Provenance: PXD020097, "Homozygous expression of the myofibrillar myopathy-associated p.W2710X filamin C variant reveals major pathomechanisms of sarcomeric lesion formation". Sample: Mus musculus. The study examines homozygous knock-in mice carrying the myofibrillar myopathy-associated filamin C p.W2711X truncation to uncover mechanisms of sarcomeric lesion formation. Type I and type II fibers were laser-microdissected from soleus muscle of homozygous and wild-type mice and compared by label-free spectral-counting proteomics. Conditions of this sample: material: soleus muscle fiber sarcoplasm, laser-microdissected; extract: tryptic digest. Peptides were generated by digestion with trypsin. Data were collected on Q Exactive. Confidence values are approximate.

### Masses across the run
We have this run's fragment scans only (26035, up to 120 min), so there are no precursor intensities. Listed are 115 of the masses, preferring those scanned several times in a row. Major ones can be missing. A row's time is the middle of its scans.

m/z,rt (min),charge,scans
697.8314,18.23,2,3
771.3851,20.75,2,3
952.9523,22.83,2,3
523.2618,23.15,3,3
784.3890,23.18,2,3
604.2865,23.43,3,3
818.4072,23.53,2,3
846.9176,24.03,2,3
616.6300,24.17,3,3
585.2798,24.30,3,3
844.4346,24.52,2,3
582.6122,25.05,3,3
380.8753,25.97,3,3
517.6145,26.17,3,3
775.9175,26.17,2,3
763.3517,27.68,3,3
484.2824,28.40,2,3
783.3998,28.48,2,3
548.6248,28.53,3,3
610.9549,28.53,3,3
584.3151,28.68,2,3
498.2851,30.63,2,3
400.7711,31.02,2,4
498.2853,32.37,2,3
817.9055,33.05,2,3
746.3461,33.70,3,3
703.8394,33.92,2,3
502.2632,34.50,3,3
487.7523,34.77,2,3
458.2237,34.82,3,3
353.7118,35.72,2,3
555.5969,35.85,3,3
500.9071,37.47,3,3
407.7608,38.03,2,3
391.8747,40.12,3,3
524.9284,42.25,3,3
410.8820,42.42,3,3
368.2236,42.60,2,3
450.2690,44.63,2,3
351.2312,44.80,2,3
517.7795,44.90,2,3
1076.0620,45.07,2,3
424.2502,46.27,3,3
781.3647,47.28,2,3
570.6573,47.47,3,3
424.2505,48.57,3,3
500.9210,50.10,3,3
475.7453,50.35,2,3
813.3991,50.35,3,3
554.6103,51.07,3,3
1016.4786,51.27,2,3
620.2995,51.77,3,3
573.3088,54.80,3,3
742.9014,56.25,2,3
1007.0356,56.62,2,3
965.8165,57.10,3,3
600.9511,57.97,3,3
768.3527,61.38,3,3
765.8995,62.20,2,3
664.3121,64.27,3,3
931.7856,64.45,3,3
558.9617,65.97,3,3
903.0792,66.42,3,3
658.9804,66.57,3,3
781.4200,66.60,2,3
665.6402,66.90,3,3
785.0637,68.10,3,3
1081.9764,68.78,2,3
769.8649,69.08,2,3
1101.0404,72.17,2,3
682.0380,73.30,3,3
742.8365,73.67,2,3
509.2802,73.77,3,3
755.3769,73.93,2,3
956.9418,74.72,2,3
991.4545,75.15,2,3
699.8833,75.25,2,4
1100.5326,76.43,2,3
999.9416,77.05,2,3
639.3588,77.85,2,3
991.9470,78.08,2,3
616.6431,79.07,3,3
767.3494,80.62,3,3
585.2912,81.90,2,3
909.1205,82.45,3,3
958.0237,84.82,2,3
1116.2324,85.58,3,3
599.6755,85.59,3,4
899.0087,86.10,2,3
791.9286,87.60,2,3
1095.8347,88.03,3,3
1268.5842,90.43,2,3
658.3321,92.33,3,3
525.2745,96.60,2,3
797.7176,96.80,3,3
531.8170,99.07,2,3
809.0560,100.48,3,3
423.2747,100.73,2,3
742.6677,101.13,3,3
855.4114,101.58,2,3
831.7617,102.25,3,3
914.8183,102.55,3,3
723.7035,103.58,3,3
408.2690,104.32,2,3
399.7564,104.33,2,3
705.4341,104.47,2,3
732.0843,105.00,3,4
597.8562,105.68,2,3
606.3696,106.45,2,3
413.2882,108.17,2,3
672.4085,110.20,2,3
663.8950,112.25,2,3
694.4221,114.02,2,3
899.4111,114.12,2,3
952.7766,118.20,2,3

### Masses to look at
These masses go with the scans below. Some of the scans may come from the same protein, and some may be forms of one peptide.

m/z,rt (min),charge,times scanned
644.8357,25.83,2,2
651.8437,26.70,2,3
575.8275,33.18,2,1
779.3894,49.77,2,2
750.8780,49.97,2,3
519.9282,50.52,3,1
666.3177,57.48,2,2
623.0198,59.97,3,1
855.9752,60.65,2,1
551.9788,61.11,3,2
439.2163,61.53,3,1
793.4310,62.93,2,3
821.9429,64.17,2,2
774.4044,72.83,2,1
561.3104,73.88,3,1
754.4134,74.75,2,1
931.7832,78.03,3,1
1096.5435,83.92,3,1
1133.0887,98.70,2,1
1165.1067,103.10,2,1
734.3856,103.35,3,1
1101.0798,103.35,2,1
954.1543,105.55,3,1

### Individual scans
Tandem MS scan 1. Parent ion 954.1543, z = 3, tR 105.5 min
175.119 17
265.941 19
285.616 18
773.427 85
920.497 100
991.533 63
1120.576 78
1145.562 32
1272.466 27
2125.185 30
Peaks accounted for:
y1 +R 175.119
y7 773.427
y8 +F 920.497
y9 +A 991.533
y10 +E 1120.576
b10 1145.562
Match: M(+15.99)QGTLEDQIISANPLLEAFGNAK(+27.99)TVR, 35%

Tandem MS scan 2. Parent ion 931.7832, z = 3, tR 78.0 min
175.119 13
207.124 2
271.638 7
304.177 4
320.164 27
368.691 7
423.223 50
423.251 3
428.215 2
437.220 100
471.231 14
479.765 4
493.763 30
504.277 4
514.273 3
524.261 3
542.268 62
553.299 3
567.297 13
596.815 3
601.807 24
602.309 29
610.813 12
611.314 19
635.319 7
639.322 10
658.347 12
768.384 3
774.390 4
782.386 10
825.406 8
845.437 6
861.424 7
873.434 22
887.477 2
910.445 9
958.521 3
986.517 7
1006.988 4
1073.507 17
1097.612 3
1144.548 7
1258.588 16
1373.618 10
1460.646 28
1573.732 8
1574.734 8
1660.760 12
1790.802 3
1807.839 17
Peaks accounted for:
y1 +R 175.119
y4 +LTD 504.277
y5 +M 635.319
y6 +F 782.386
y7 +Q 910.445
y8 +Y 1073.507
y9 +A 1144.548
y10 +N 1258.588
y11 +D 1373.618
y12 +S 1460.646
y13 +I 1573.732
y14 +S 1660.760
y15 +F 1807.839
b3 +(+57.02)-RQE 471.231
b4 +A 542.268
b4++ 271.638
b5 +P 639.322
b5++ 320.164
b6++ +P 368.691
b7 +H 873.434
b7++ 437.220
b8 +I 986.517
b8++ 493.763
b9++ +F 567.297
b10++ +S 610.813
b13++ +ISD 768.384
b14++ +N 825.406
y15-NH3 1790.802
b4-H2O 524.261
b7-H2O++ 428.215
b10-H2O++ 601.807
b11-H2O++ 658.347
a4 514.273
a7 845.437
a8 958.521
b10-H2O++ iso1 602.309
y13 iso1 1574.734
Match: (+57.02)-RQEAPPHIFSISDNAYQFMLTDR, 70%

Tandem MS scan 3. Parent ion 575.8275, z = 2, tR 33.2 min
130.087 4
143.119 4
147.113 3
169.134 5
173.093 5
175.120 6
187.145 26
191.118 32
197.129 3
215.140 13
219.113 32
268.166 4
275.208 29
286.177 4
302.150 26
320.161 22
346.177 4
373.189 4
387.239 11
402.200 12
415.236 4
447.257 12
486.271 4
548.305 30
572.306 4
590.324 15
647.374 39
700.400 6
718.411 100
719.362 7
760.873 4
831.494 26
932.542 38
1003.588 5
Peaks accounted for:
y1 +K 147.113
y2 +K 275.208
y4 +GD 447.257
y5 +T 548.305
y6 +V 647.374
y7 +A 718.411
y8 +I 831.494
y9 +T 932.542
y10 +A 1003.588
b2 +FA 219.113
b3 +T 320.161
y1-NH3 130.087
y7-H2O 700.400
b3-H2O 302.150
b4-H2O 415.236
b5-H2O 486.271
a2 191.118
int AT 173.093
int TI-CO 187.145
int TI-H2O 197.129
int TI 215.140
int ATI-H2O 268.166
int ATI 286.177
int TGDK 402.200
Match: FATIAVTGDKK, 99%

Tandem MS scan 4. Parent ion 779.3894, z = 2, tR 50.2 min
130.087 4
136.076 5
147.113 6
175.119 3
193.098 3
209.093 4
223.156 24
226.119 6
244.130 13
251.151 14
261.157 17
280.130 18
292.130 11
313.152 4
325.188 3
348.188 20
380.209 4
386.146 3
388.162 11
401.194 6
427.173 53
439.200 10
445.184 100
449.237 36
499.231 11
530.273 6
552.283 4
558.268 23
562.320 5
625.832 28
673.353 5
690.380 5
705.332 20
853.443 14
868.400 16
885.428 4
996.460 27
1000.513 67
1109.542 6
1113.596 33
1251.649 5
Peaks accounted for:
y1 +K 147.113
y2 +N 261.157
y3 +S 348.188
y4 +T 449.237
y5 +I 562.320
y6 +Q 690.380
y7 +Y 853.443
y8 +F 1000.513
y9 +I 1113.596
y10++ +H 625.832
b3 +(+57.02)-SYH 445.184
b4 +I 558.268
b5 +F 705.332
b6 +Y 868.400
b7 +Q 996.460
b8 +I 1109.542
y1-NH3 130.087
y2-NH3 244.130
y6-NH3 673.353
b3-H2O 427.173
a2 280.130
a4 530.273
int HI-CO 223.156
int HI 251.151
int YQ 292.130
int FYQ 439.200
int IFYQ 552.283
imm(Y) 136.076
Match: (+57.02)-SYHIFYQITSNK, 70%

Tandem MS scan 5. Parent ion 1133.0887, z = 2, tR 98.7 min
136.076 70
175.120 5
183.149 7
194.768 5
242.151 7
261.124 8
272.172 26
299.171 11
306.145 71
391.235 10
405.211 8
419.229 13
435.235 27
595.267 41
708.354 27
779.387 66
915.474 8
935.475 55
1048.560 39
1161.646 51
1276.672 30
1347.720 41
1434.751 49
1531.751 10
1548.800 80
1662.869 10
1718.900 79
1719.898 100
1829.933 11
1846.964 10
Peaks accounted for:
y1 +R 175.120
y2 +P 272.172
y3 +Y 435.235
y4 +C(+57.02) 595.267
y5 +L 708.354
y6 +A 779.387
y7 +K(+27.99) 935.475
y8 +L 1048.560
y9 +L 1161.646
y10 +D 1276.672
y11 +A 1347.720
y12 +S 1434.751
y13 +N 1548.800
y15 +GL 1718.900
y16 +Q 1846.964
b3 +AAY 306.145
b4 +L 419.229
y13-NH3 1531.751
y16-NH3 1829.933
y16-NH3++ 915.474
a4 391.235
int LQ 242.151
int YP 261.124
int LQG 299.171
int YLQ 405.211
imm(Y) 136.076
y15 iso1 1719.898
Match: AAYLQGLNSADLLK(+27.99)ALC(+57.02)YPR, 90%

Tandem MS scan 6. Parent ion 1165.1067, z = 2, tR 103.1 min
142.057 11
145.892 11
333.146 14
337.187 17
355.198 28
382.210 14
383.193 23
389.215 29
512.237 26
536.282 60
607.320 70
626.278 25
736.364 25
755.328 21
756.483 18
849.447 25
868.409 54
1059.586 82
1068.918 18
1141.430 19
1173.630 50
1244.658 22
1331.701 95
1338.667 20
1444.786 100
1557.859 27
Peaks accounted for:
y4 389.215
y5 +F 536.282
y6 +A 607.320
y7 +E 736.364
y8 +L 849.447
y10 +PL 1059.586
y11 +N 1173.630
y12 +A 1244.658
y13 +S 1331.701
y14 +I 1444.786
y15 +I 1557.859
b4-H2O 382.210
b4-NH3 383.193
b5-NH3 512.237
b6-H2O 626.278
b7-NH3 755.328
b8-NH3 868.409
Match: QGTLEDQIISANPLLEAFGNAK, 99%

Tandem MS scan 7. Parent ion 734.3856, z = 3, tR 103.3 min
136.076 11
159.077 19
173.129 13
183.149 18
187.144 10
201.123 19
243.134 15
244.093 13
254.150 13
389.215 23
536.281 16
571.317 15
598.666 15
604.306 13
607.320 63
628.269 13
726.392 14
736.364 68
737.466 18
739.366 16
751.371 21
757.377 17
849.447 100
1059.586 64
Compared with scan 6, this peptide measures about 128.06 Da lighter. Shared peaks include scan 6's y4, y5, y6, y7, y8 and y10.
Peaks accounted for:
y4 389.215
y5 +F 536.281
y6 +A 607.320
y7 +E 736.364
y8 +L 849.447
y10 +PL 1059.586
b2 +GT 159.077
b7 757.377
y2-NH3 201.123
b3-H2O 254.150
b7-H2O 739.366
int LE 243.134
int DQ 244.093
Match: GTLEDQIISANPLLEAFGNAK, 90%

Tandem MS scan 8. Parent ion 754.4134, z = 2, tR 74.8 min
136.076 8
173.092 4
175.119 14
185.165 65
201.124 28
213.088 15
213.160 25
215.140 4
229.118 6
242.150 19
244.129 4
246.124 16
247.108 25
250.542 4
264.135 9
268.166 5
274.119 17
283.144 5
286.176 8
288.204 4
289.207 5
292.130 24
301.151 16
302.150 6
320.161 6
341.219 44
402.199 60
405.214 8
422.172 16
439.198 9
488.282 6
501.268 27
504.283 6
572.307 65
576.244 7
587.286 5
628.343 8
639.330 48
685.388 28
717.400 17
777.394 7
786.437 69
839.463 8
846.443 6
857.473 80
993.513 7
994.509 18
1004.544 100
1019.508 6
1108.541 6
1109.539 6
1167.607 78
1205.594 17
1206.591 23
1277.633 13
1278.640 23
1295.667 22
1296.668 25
Peaks accounted for:
y2 +D(-18.01)K 244.129
y3 +G 301.151
y4 +T 402.199
y5 +V 501.268
y6 +A 572.307
y7 +I 685.388
y8 +T 786.437
y9 +A 857.473
y10 +F 1004.544
y11 +Y 1167.607
y12 +Q 1295.667
b2 +VI 213.160
b3 +Q 341.219
b4 +Y 504.283
y3-H2O 283.144
y9-H2O 839.463
y12-NH3 1278.640
y12-H2O++ 639.330
a2 185.165
int AT 173.092
int VT 201.124
int TI 215.140
int IQ 242.150
int QY-CO 264.135
int ATI-H2O 268.166
int ATI 286.176
int QY 292.130
int FAT-H2O 302.150
int FAT 320.161
int IQY 405.214
int QYF 439.198
imm(Y) 136.076
y12 iso1 1296.668
Match: VIQYFATIAVTGD(-18.01)K, 90%

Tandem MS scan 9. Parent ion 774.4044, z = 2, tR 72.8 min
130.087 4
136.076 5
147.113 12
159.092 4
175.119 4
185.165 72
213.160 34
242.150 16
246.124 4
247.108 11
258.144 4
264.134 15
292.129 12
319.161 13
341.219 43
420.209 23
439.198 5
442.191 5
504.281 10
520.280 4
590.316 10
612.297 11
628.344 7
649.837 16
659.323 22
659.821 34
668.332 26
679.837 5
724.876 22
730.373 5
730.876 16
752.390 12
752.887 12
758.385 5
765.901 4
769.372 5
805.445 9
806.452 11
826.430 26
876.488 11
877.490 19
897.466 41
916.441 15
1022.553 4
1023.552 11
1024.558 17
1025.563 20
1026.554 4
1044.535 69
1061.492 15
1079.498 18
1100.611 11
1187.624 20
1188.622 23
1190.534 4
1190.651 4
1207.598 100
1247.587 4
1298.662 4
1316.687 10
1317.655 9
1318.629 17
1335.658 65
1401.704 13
Compared with scan 8, this peptide measures about 39.98 Da heavier. Recurring here: scan 8's b2, b3 and b4. Moved by the same mass: scan 8's y4 to 442.191, y6 to 612.297, y8 to 826.430, y9 to 897.466, y10 to 1044.535.
Peaks accounted for:
y1 +K 147.113
y4 +TGD(+21.98) 442.191
y6 +AV 612.297
y8 +TI 826.430
y9 +A 897.466
y10 +F 1044.535
y11 +Y 1207.598
y12 +Q 1335.658
y12++ 668.332
y13++ +I 724.876
b2 +VI 213.160
b3 +Q 341.219
b4 +Y 504.281
b13 1401.704
y1-NH3 130.087
y12-H2O 1317.655
y12-NH3 1318.629
y12-H2O++ 659.323
y12-NH3++ 659.821
b11-NH3 1190.651
a2 185.165
p-NH3++ 765.901
int IQ 242.150
int VTG 258.144
int QY-CO 264.134
int QY 292.129
int QYF 439.198
imm(Y) 136.076
Match: VIQYFATIAVTGDK with a sodium ion in place of a proton (+21.982 Da) (unlocalised), 90%

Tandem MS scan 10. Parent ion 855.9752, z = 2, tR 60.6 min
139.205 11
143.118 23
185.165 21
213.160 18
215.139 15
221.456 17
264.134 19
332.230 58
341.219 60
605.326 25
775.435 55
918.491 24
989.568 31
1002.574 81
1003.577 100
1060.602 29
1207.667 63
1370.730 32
Compared with scan 9, this peptide measures about 163.14 Da heavier. Recurring here: that scan's b2 and b3. Shifted by that mass: that scan's y4 to 605.326 (y5 here), y6 to 775.435 (y7 here), y8 to 989.568 (y9 here), y9 to 1060.602 (y10 here), y11 to 1370.730 (y12 here).
Peaks accounted for:
y2 +K(+57.02)K 332.230
y5 +TGD 605.326
y7 +AV 775.435
y9 +TI 989.568
y10 +A 1060.602
y12 +YF 1370.730
b2 +VI 213.160
b3 +Q 341.219
b11 1207.667
a2 185.165
int TI 215.139
Match: VIQYFATIAVTGDK(+57.02)K, 70%

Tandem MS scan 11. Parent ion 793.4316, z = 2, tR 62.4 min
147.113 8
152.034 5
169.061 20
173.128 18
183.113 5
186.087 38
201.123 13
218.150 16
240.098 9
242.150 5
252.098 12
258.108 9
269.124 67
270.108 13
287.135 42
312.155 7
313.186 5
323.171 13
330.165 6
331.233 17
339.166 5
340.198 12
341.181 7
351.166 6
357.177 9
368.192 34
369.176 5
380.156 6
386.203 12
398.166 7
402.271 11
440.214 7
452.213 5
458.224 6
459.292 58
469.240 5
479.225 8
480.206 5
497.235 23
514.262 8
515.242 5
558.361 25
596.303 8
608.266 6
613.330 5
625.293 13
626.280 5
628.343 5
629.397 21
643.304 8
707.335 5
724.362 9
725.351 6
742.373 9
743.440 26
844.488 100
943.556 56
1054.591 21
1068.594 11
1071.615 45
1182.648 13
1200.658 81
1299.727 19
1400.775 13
Peaks accounted for:
y1 +K 147.113
y2 +A 218.150
y3 +L 331.233
y4 +A 402.271
y5 +G 459.292
y6 +V 558.361
y7 +A 629.397
y8 +N 743.440
y9 +T 844.488
y10 +V 943.556
y11 +Q 1071.615
y12 +E 1200.658
y13 +V 1299.727
y14 +T 1400.775
b2 +GQ 186.087
b3 +T 287.135
b4 +V 386.203
b5 +E 515.242
b6 +Q 643.304
b7 +V 742.373
y2-NH3 201.123
y11-NH3 1054.591
y12-H2O 1182.648
b2-NH3 169.061
b3-H2O 269.124
b3-NH3 270.108
b4-H2O 368.192
b4-NH3 369.176
b5-H2O 497.235
b6-H2O 625.293
b6-NH3 626.280
b7-H2O 724.362
b7-NH3 725.351
int EQ-H2O 240.098
int GAL 242.150
int EQ 258.108
int TVE-H2O 312.155
int GALA 313.186
int TVE 330.165
int VEQ-H2O 339.166
int VEQ 357.177
int QTVE 458.224
Match: GQTVEQVTNAVGALAK, 99%

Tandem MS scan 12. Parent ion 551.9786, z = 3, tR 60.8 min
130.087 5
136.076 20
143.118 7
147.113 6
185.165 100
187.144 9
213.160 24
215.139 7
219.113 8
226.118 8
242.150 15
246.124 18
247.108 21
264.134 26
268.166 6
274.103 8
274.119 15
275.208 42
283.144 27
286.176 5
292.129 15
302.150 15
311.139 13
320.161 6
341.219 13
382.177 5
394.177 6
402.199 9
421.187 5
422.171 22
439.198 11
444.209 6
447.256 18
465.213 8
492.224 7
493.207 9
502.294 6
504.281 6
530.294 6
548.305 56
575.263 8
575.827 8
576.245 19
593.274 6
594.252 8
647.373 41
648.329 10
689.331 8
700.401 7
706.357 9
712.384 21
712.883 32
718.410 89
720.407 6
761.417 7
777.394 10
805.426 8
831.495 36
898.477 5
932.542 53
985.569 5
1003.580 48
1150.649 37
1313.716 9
Against scan 3, this peptide measures about 503.27 Da heavier. Recurring here: scan 3's y2, y4, y5, y6, y7, y8, y9 and y10.
Peaks accounted for:
y1 +K 147.113
y2 +K 275.208
y4 +GD 447.256
y5 +T 548.305
y6 +V 647.373
y7 +A 718.410
y8 +I 831.495
y9 +T 932.542
y10 +A 1003.580
y10++ 502.294
y11 +F 1150.649
y11++ 575.827
y12 +Y 1313.716
b2 +VI 213.160
b3 +Q 341.219
b4 +Y 504.281
y1-NH3 130.087
y5-H2O 530.294
y7-H2O 700.401
y10-H2O 985.569
y13-H2O++ 712.384
b7-H2O 805.426
a2 185.165
int TI-CO 187.144
int TI 215.139
int FA 219.113
int IQ 242.150
int QY-CO 264.134
int ATI-H2O 268.166
int TGD 274.103
int YF-CO 283.144
int ATI 286.176
int QY 292.129
int FAT-H2O 302.150
int YF 311.139
int FAT 320.161
int YFA 382.177
int TGDK 402.199
int QYF 439.198
imm(Y) 136.076
y13-H2O++ iso1 712.883
Match: VIQYFATIAVTGDKK, 99%

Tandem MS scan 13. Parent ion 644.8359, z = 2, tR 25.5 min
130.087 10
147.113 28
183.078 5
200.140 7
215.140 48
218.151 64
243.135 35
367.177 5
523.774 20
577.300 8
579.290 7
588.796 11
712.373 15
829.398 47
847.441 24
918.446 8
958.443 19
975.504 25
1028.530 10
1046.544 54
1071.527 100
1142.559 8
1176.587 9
Peaks accounted for:
y1 +K 147.113
y2 +A 218.151
y5 +PFD 577.300
y7 +NR 847.441
y8 +Q 975.504
y9 +A 1046.544
y9++ 523.774
b2 +IE 243.135
b6 712.373
b9 +PFD 1071.527
b10 +A 1142.559
y1-NH3 130.087
y2-H2O 200.140
y9-H2O 1028.530
y10-H2O++ 579.290
a2 215.140
Match: IEAQNRPFDAK, 99%

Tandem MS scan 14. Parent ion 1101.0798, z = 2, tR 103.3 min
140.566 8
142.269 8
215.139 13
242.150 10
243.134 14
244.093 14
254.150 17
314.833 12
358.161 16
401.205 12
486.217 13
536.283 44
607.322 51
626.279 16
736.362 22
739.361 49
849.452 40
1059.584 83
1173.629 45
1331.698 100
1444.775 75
The same neutral mass as scan 7, in a different charge state and at about the same time. Shared peaks include scan 7's y5, y6, y7, y8 and y10.
Peaks accounted for:
y5 536.283
y6 +A 607.322
y7 +E 736.362
y8 +L 849.452
y10 +PL 1059.584
y11 +N 1173.629
y13 +SA 1331.698
y14 +I 1444.775
b4 401.205
b3-H2O 254.150
b6-H2O 626.279
b7-H2O 739.361
int TL 215.139
int QI 242.150
int LE 243.134
int DQ 244.093
int LED 358.161
int LEDQ 486.217
Match: GTLEDQIISANPLLEAFGNAK, 90%

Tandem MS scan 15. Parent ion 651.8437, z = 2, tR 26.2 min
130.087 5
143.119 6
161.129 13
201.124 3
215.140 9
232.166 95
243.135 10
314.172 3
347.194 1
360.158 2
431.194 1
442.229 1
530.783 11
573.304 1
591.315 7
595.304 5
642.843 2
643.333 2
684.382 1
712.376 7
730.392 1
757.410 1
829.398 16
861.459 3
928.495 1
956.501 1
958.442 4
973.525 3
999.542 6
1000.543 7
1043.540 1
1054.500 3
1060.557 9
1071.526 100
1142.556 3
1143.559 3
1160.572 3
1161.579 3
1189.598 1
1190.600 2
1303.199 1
Peaks accounted for: none made
Match: no confident match

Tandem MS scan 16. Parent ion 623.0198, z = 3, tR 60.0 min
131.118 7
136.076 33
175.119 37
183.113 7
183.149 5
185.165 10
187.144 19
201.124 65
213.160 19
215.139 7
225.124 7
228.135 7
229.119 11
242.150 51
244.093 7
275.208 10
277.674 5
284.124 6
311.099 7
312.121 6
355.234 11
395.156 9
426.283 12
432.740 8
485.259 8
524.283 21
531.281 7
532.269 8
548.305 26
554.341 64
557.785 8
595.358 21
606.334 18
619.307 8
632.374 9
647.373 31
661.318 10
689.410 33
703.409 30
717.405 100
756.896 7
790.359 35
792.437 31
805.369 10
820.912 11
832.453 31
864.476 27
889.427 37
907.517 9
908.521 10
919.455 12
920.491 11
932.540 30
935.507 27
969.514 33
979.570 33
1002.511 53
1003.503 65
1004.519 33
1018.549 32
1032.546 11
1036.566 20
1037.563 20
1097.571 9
Relative to scan 12, this peptide measures about 213.12 Da heavier. Recurring here: scan 12's y2, y5, y6 and y9. Shifted by that mass: that scan's b2 to 426.283 (b3 here), b3 to 554.341 (b4 here), b4 to 717.405 (b5 here).
Peaks accounted for:
y2 +KK 275.208
y5 +TGD 548.305
y6 +V 647.373
y9 +TIA 932.540
b3 +(+57.02)-RVI 426.283
b4 +Q 554.341
b4++ 277.674
b5 +Y 717.405
b6 +F 864.476
b6++ 432.740
b7 +A 935.507
b8 +T 1036.566
y5-NH3 531.281
b8-H2O 1018.549
a5 689.410
a7 907.517
imm(Y) 136.076
a7 iso1 908.521
b8 iso1 1037.563
Match: (+57.02)-RVIQYFATIAVTGDKK, 60%

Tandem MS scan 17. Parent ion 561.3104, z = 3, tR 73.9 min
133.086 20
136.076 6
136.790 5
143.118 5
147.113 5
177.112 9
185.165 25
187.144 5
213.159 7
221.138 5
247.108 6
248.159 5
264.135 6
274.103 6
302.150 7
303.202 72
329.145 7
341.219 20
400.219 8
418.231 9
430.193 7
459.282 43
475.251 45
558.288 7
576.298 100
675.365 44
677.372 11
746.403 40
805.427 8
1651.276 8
Relative to scan 12, the neutral mass is about 28.00 Da heavier. Recurring here: that scan's b2, b3 and y1. Moved by the same mass: that scan's y2 to 303.202, y4 to 475.251, y5 to 576.298, y6 to 675.365, y7 to 746.403.
Peaks accounted for:
y1 +K 147.113
y2 +K(+27.99) 303.202
y3 +D 418.231
y4 +G 475.251
y5 +T 576.298
y6 +V 675.365
y7 +A 746.403
b2 +VI 213.159
b3 +Q 341.219
y3-H2O 400.219
y5-H2O 558.288
b7-H2O 805.427
a2 185.165
int TGD 274.103
int GDK(+27.99) 329.145
int TGDK(+27.99) 430.193
imm(Y) 136.076
Match: VIQYFATIAVTGDK(+27.99)K, 90%

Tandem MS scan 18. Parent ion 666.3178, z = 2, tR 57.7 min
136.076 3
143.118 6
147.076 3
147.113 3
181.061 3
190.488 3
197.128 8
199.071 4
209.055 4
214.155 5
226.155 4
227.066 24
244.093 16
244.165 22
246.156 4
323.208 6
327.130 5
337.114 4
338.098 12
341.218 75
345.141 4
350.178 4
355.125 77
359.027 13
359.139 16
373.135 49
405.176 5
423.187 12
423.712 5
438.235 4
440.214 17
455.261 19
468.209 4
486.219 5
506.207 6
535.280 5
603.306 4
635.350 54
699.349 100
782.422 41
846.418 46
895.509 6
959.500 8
Peaks accounted for:
y1 +K 147.113
y2 +P 244.165
y3 +P 341.218
y4 +N 455.261
y6 +PM(+15.99) 699.349
y6++ 350.178
y7 +F 846.418
y7++ 423.712
y8 +I 959.500
b3 +EDQ 373.135
b4 +I 486.219
y2-H2O 226.155
y3-H2O 323.208
y4-NH3 438.235
y6-CH4SO 635.350
y7-CH4SO 782.422
y8-CH4SO 895.509
b2-H2O 227.066
b3-H2O 355.125
b4-H2O 468.209
a3 345.141
int DQ 244.093
int PM(+15.99)N 359.139
int FPM(+15.99)N 506.207
Match: EDQIFPM(+15.99)NPPK, 99%

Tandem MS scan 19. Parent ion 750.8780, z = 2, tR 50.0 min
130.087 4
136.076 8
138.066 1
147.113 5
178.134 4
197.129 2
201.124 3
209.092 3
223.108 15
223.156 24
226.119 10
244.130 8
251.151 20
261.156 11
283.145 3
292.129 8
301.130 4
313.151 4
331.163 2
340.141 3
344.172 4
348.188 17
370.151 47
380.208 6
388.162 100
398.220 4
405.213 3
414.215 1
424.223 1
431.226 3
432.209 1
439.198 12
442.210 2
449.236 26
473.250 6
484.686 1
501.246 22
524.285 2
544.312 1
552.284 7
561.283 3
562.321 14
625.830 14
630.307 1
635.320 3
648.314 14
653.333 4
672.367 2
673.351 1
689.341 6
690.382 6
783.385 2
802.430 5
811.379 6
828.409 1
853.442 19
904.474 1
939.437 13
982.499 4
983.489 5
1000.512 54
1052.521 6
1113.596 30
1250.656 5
Peaks accounted for:
y1 +K 147.113
y2 +N 261.156
y3 +S 348.188
y4 +T 449.236
y5 +I 562.321
y6 +Q 690.382
y7 +Y 853.442
y8 +F 1000.512
y9 +I 1113.596
y10 +H 1250.656
y10++ 625.830
b3 +SYH 388.162
b4 +I 501.246
b5 +F 648.314
b6 +Y 811.379
b7 +Q 939.437
b8 +I 1052.521
y1-NH3 130.087
y2-NH3 244.130
y3-NH3 331.163
y4-H2O 431.226
y4-NH3 432.209
y5-H2O 544.312
y6-H2O 672.367
y6-NH3 673.351
y8-H2O 982.499
y8-NH3 983.489
b3-H2O 370.151
b5-H2O 630.307
a2 223.108
a4 473.250
a6 783.385
int HI-CO 223.156
int HI 251.151
int YQ 292.129
int YH 301.130
int HIF 398.220
int YQI 405.213
int YHI 414.215
int IFY 424.223
int FYQ 439.198
int IFYQ 552.284
int YHIF 561.283
imm(Y) 136.076
Match: SYHIFYQITSNK, 99%

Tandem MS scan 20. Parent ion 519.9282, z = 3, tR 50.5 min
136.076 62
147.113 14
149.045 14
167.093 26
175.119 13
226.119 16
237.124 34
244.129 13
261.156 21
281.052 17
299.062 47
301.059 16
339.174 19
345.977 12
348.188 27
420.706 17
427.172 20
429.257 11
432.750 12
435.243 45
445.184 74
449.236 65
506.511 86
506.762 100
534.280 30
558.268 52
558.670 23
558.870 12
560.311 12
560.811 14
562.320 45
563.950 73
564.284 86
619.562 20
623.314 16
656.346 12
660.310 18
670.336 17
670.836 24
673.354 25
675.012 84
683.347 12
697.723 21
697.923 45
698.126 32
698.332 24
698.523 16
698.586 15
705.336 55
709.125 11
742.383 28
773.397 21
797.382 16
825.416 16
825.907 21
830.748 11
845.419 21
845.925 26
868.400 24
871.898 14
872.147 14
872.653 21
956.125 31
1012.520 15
Peaks accounted for:
y1 +K 147.113
y2 +N 261.156
y3 +S 348.188
y4 +T 449.236
y5 +I 562.320
b3 +(+57.02)-SYH 445.184
b4 +I 558.268
b5 +F 705.336
b6 +Y 868.400
y2-NH3 244.129
y6-NH3 673.354
b3-H2O 427.172
imm(Y) 136.076
Match: (+57.02)-SYHIFYQITSNK, 50% or SYH(+57.02)IFYQITSNK, 20%
The doubt is over which residue is modified.

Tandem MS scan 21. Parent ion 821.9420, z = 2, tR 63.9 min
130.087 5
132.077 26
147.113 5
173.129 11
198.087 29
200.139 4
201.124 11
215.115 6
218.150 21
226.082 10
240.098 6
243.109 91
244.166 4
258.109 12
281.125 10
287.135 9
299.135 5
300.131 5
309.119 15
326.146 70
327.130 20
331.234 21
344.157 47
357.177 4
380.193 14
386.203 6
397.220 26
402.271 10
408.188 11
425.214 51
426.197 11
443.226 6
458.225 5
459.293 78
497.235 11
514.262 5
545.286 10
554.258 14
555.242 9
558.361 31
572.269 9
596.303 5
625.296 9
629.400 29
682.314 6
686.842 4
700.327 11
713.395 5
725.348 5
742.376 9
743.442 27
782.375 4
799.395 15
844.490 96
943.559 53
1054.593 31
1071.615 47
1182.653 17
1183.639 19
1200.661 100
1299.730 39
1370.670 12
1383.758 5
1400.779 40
Peaks accounted for:
y1 +K 147.113
y2 +A 218.150
y3 +L 331.234
y4 +A 402.271
y5 +G 459.293
y6 +V 558.361
y7 +A 629.400
y8 +N 743.442
y9 +T 844.490
y10 +V 943.559
y11 +Q 1071.615
y12 +E 1200.661
y13 +V 1299.730
y14 +T 1400.779
b2 +(+57.02)-GQ 243.109
b3 +T 344.157
b4 +V 443.226
b5 +E 572.269
b6 +Q 700.327
b7 +V 799.395
y1-NH3 130.087
y2-H2O 200.139
y2-NH3 201.124
y11-NH3 1054.593
y12-H2O 1182.653
y12-NH3 1183.639
y14-NH3 1383.758
b2-NH3 226.082
b3-H2O 326.146
b3-NH3 327.130
b4-H2O 425.214
b4-NH3 426.197
b5-H2O 554.258
b5-NH3 555.242
b6-H2O 682.314
b7-NH3 782.375
a2 215.115
int EQ-H2O 240.098
int EQ 258.109
int TNA 287.135
int VEQ 357.177
int VTNA 386.203
int QTVE 458.225
Match: (+57.02)-GQTVEQVTNAVGALAK, 25%

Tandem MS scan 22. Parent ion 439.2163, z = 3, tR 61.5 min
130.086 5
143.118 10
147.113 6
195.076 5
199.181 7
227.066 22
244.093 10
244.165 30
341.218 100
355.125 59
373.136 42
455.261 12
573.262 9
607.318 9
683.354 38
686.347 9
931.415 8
Relative to scan 18, this peptide measures about 15.99 Da lighter. Shared peaks include scan 18's b3, y1, y2, y3 and y4. Moved by the same mass: that scan's y6 to 683.354.
Peaks accounted for:
y1 +K 147.113
y2 +P 244.165
y3 +P 341.218
y4 +N 455.261
y6 +PM 683.354
b3 +EDQ 373.136
y1-NH3 130.086
b2-H2O 227.066
b3-H2O 355.125
int DQ 244.093
Match: EDQIFPMNPPK, 99%

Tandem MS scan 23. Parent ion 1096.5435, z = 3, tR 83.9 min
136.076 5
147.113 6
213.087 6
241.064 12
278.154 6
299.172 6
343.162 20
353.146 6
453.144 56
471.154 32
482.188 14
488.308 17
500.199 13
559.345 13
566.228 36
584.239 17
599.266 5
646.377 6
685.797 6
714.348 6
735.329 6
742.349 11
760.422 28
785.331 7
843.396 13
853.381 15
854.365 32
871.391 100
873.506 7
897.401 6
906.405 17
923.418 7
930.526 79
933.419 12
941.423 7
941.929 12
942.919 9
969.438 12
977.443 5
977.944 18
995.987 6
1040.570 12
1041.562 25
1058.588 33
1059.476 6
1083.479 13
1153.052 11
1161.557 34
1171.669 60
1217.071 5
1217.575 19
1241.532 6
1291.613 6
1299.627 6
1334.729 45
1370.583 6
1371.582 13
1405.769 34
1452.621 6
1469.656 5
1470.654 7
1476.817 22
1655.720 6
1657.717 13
Peaks accounted for: none made
Match: no peptide assigned

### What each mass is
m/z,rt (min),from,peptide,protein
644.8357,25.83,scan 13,IEAQNRPFDAK,Myh2
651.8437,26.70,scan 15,unassigned,-
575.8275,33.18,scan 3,FATIAVTGDKK,Myh2 (or a close relative)
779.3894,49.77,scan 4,(+57.02)-SYHIFYQITSNK (uncertain),"Myh2 (or a close relative), if the peptide is right"
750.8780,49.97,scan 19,SYHIFYQITSNK,Myh2 (or a close relative)
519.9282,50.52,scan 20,(+57.02)-SYHIFYQITSNK (only a guess),"Myh2 (or a close relative), if the peptide is right"
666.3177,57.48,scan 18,EDQIFPM(+15.99)NPPK,Myh2
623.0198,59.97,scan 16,(+57.02)-RVIQYFATIAVTGDKK (uncertain),"Myh2 (or a close relative), if the peptide is right"
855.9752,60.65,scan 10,VIQYFATIAVTGDK(+57.02)K (uncertain),"Myh2 (or a close relative), if the peptide is right"
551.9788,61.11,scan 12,VIQYFATIAVTGDKK,Myh2 (or a close relative)
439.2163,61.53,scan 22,EDQIFPMNPPK,Myh2
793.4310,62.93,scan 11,GQTVEQVTNAVGALAK,Myh2
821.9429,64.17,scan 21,(+57.02)-GQTVEQVTNAVGALAK (only a guess),"Myh2, if the peptide is right"
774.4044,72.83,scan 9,"VIQYFATIAVTGDK and a sodium ion in place of a proton (+21.982 Da), position not fixed by the fragments",Myh2 (or a close relative)
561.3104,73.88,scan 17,VIQYFATIAVTGDK(+27.99)K,Myh2 (or a close relative)
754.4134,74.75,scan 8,VIQYFATIAVTGD(-18.01)K,Myh2 (or a close relative)
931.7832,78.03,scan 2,(+57.02)-RQEAPPHIFSISDNAYQFMLTDR (uncertain),"Myh2 (or a close relative), if the peptide is right"
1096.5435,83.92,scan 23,unassigned,-
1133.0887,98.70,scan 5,AAYLQGLNSADLLK(+27.99)ALC(+57.02)YPR,Myh2
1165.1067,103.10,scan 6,QGTLEDQIISANPLLEAFGNAK,Myh2 (or a close relative)
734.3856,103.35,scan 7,GTLEDQIISANPLLEAFGNAK,Myh2 (or a close relative)
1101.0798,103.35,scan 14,GTLEDQIISANPLLEAFGNAK,Myh2 (or a close relative)
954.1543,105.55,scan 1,M(+15.99)QGTLEDQIISANPLLEAFGNAK(+27.99)TVR (only a guess),"Myh2 (or a close relative), if the peptide is right"

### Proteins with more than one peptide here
- Scans 3, 5, 6, 7, 8, 9, 11, 12, 13, 14, 17, 18, 19 and 22: 10 peptides of Myosin-2 (Myh2, G3UW82). These scans cover residues 25-35, 74-84, 192-206, 216-237, 285-296, 387-406 and 417-432 of its 1942 residues. 6 of the peptides could also come from a close relative. Scans 1, 2, 4, 10, 16, 20 and 21 may belong here too.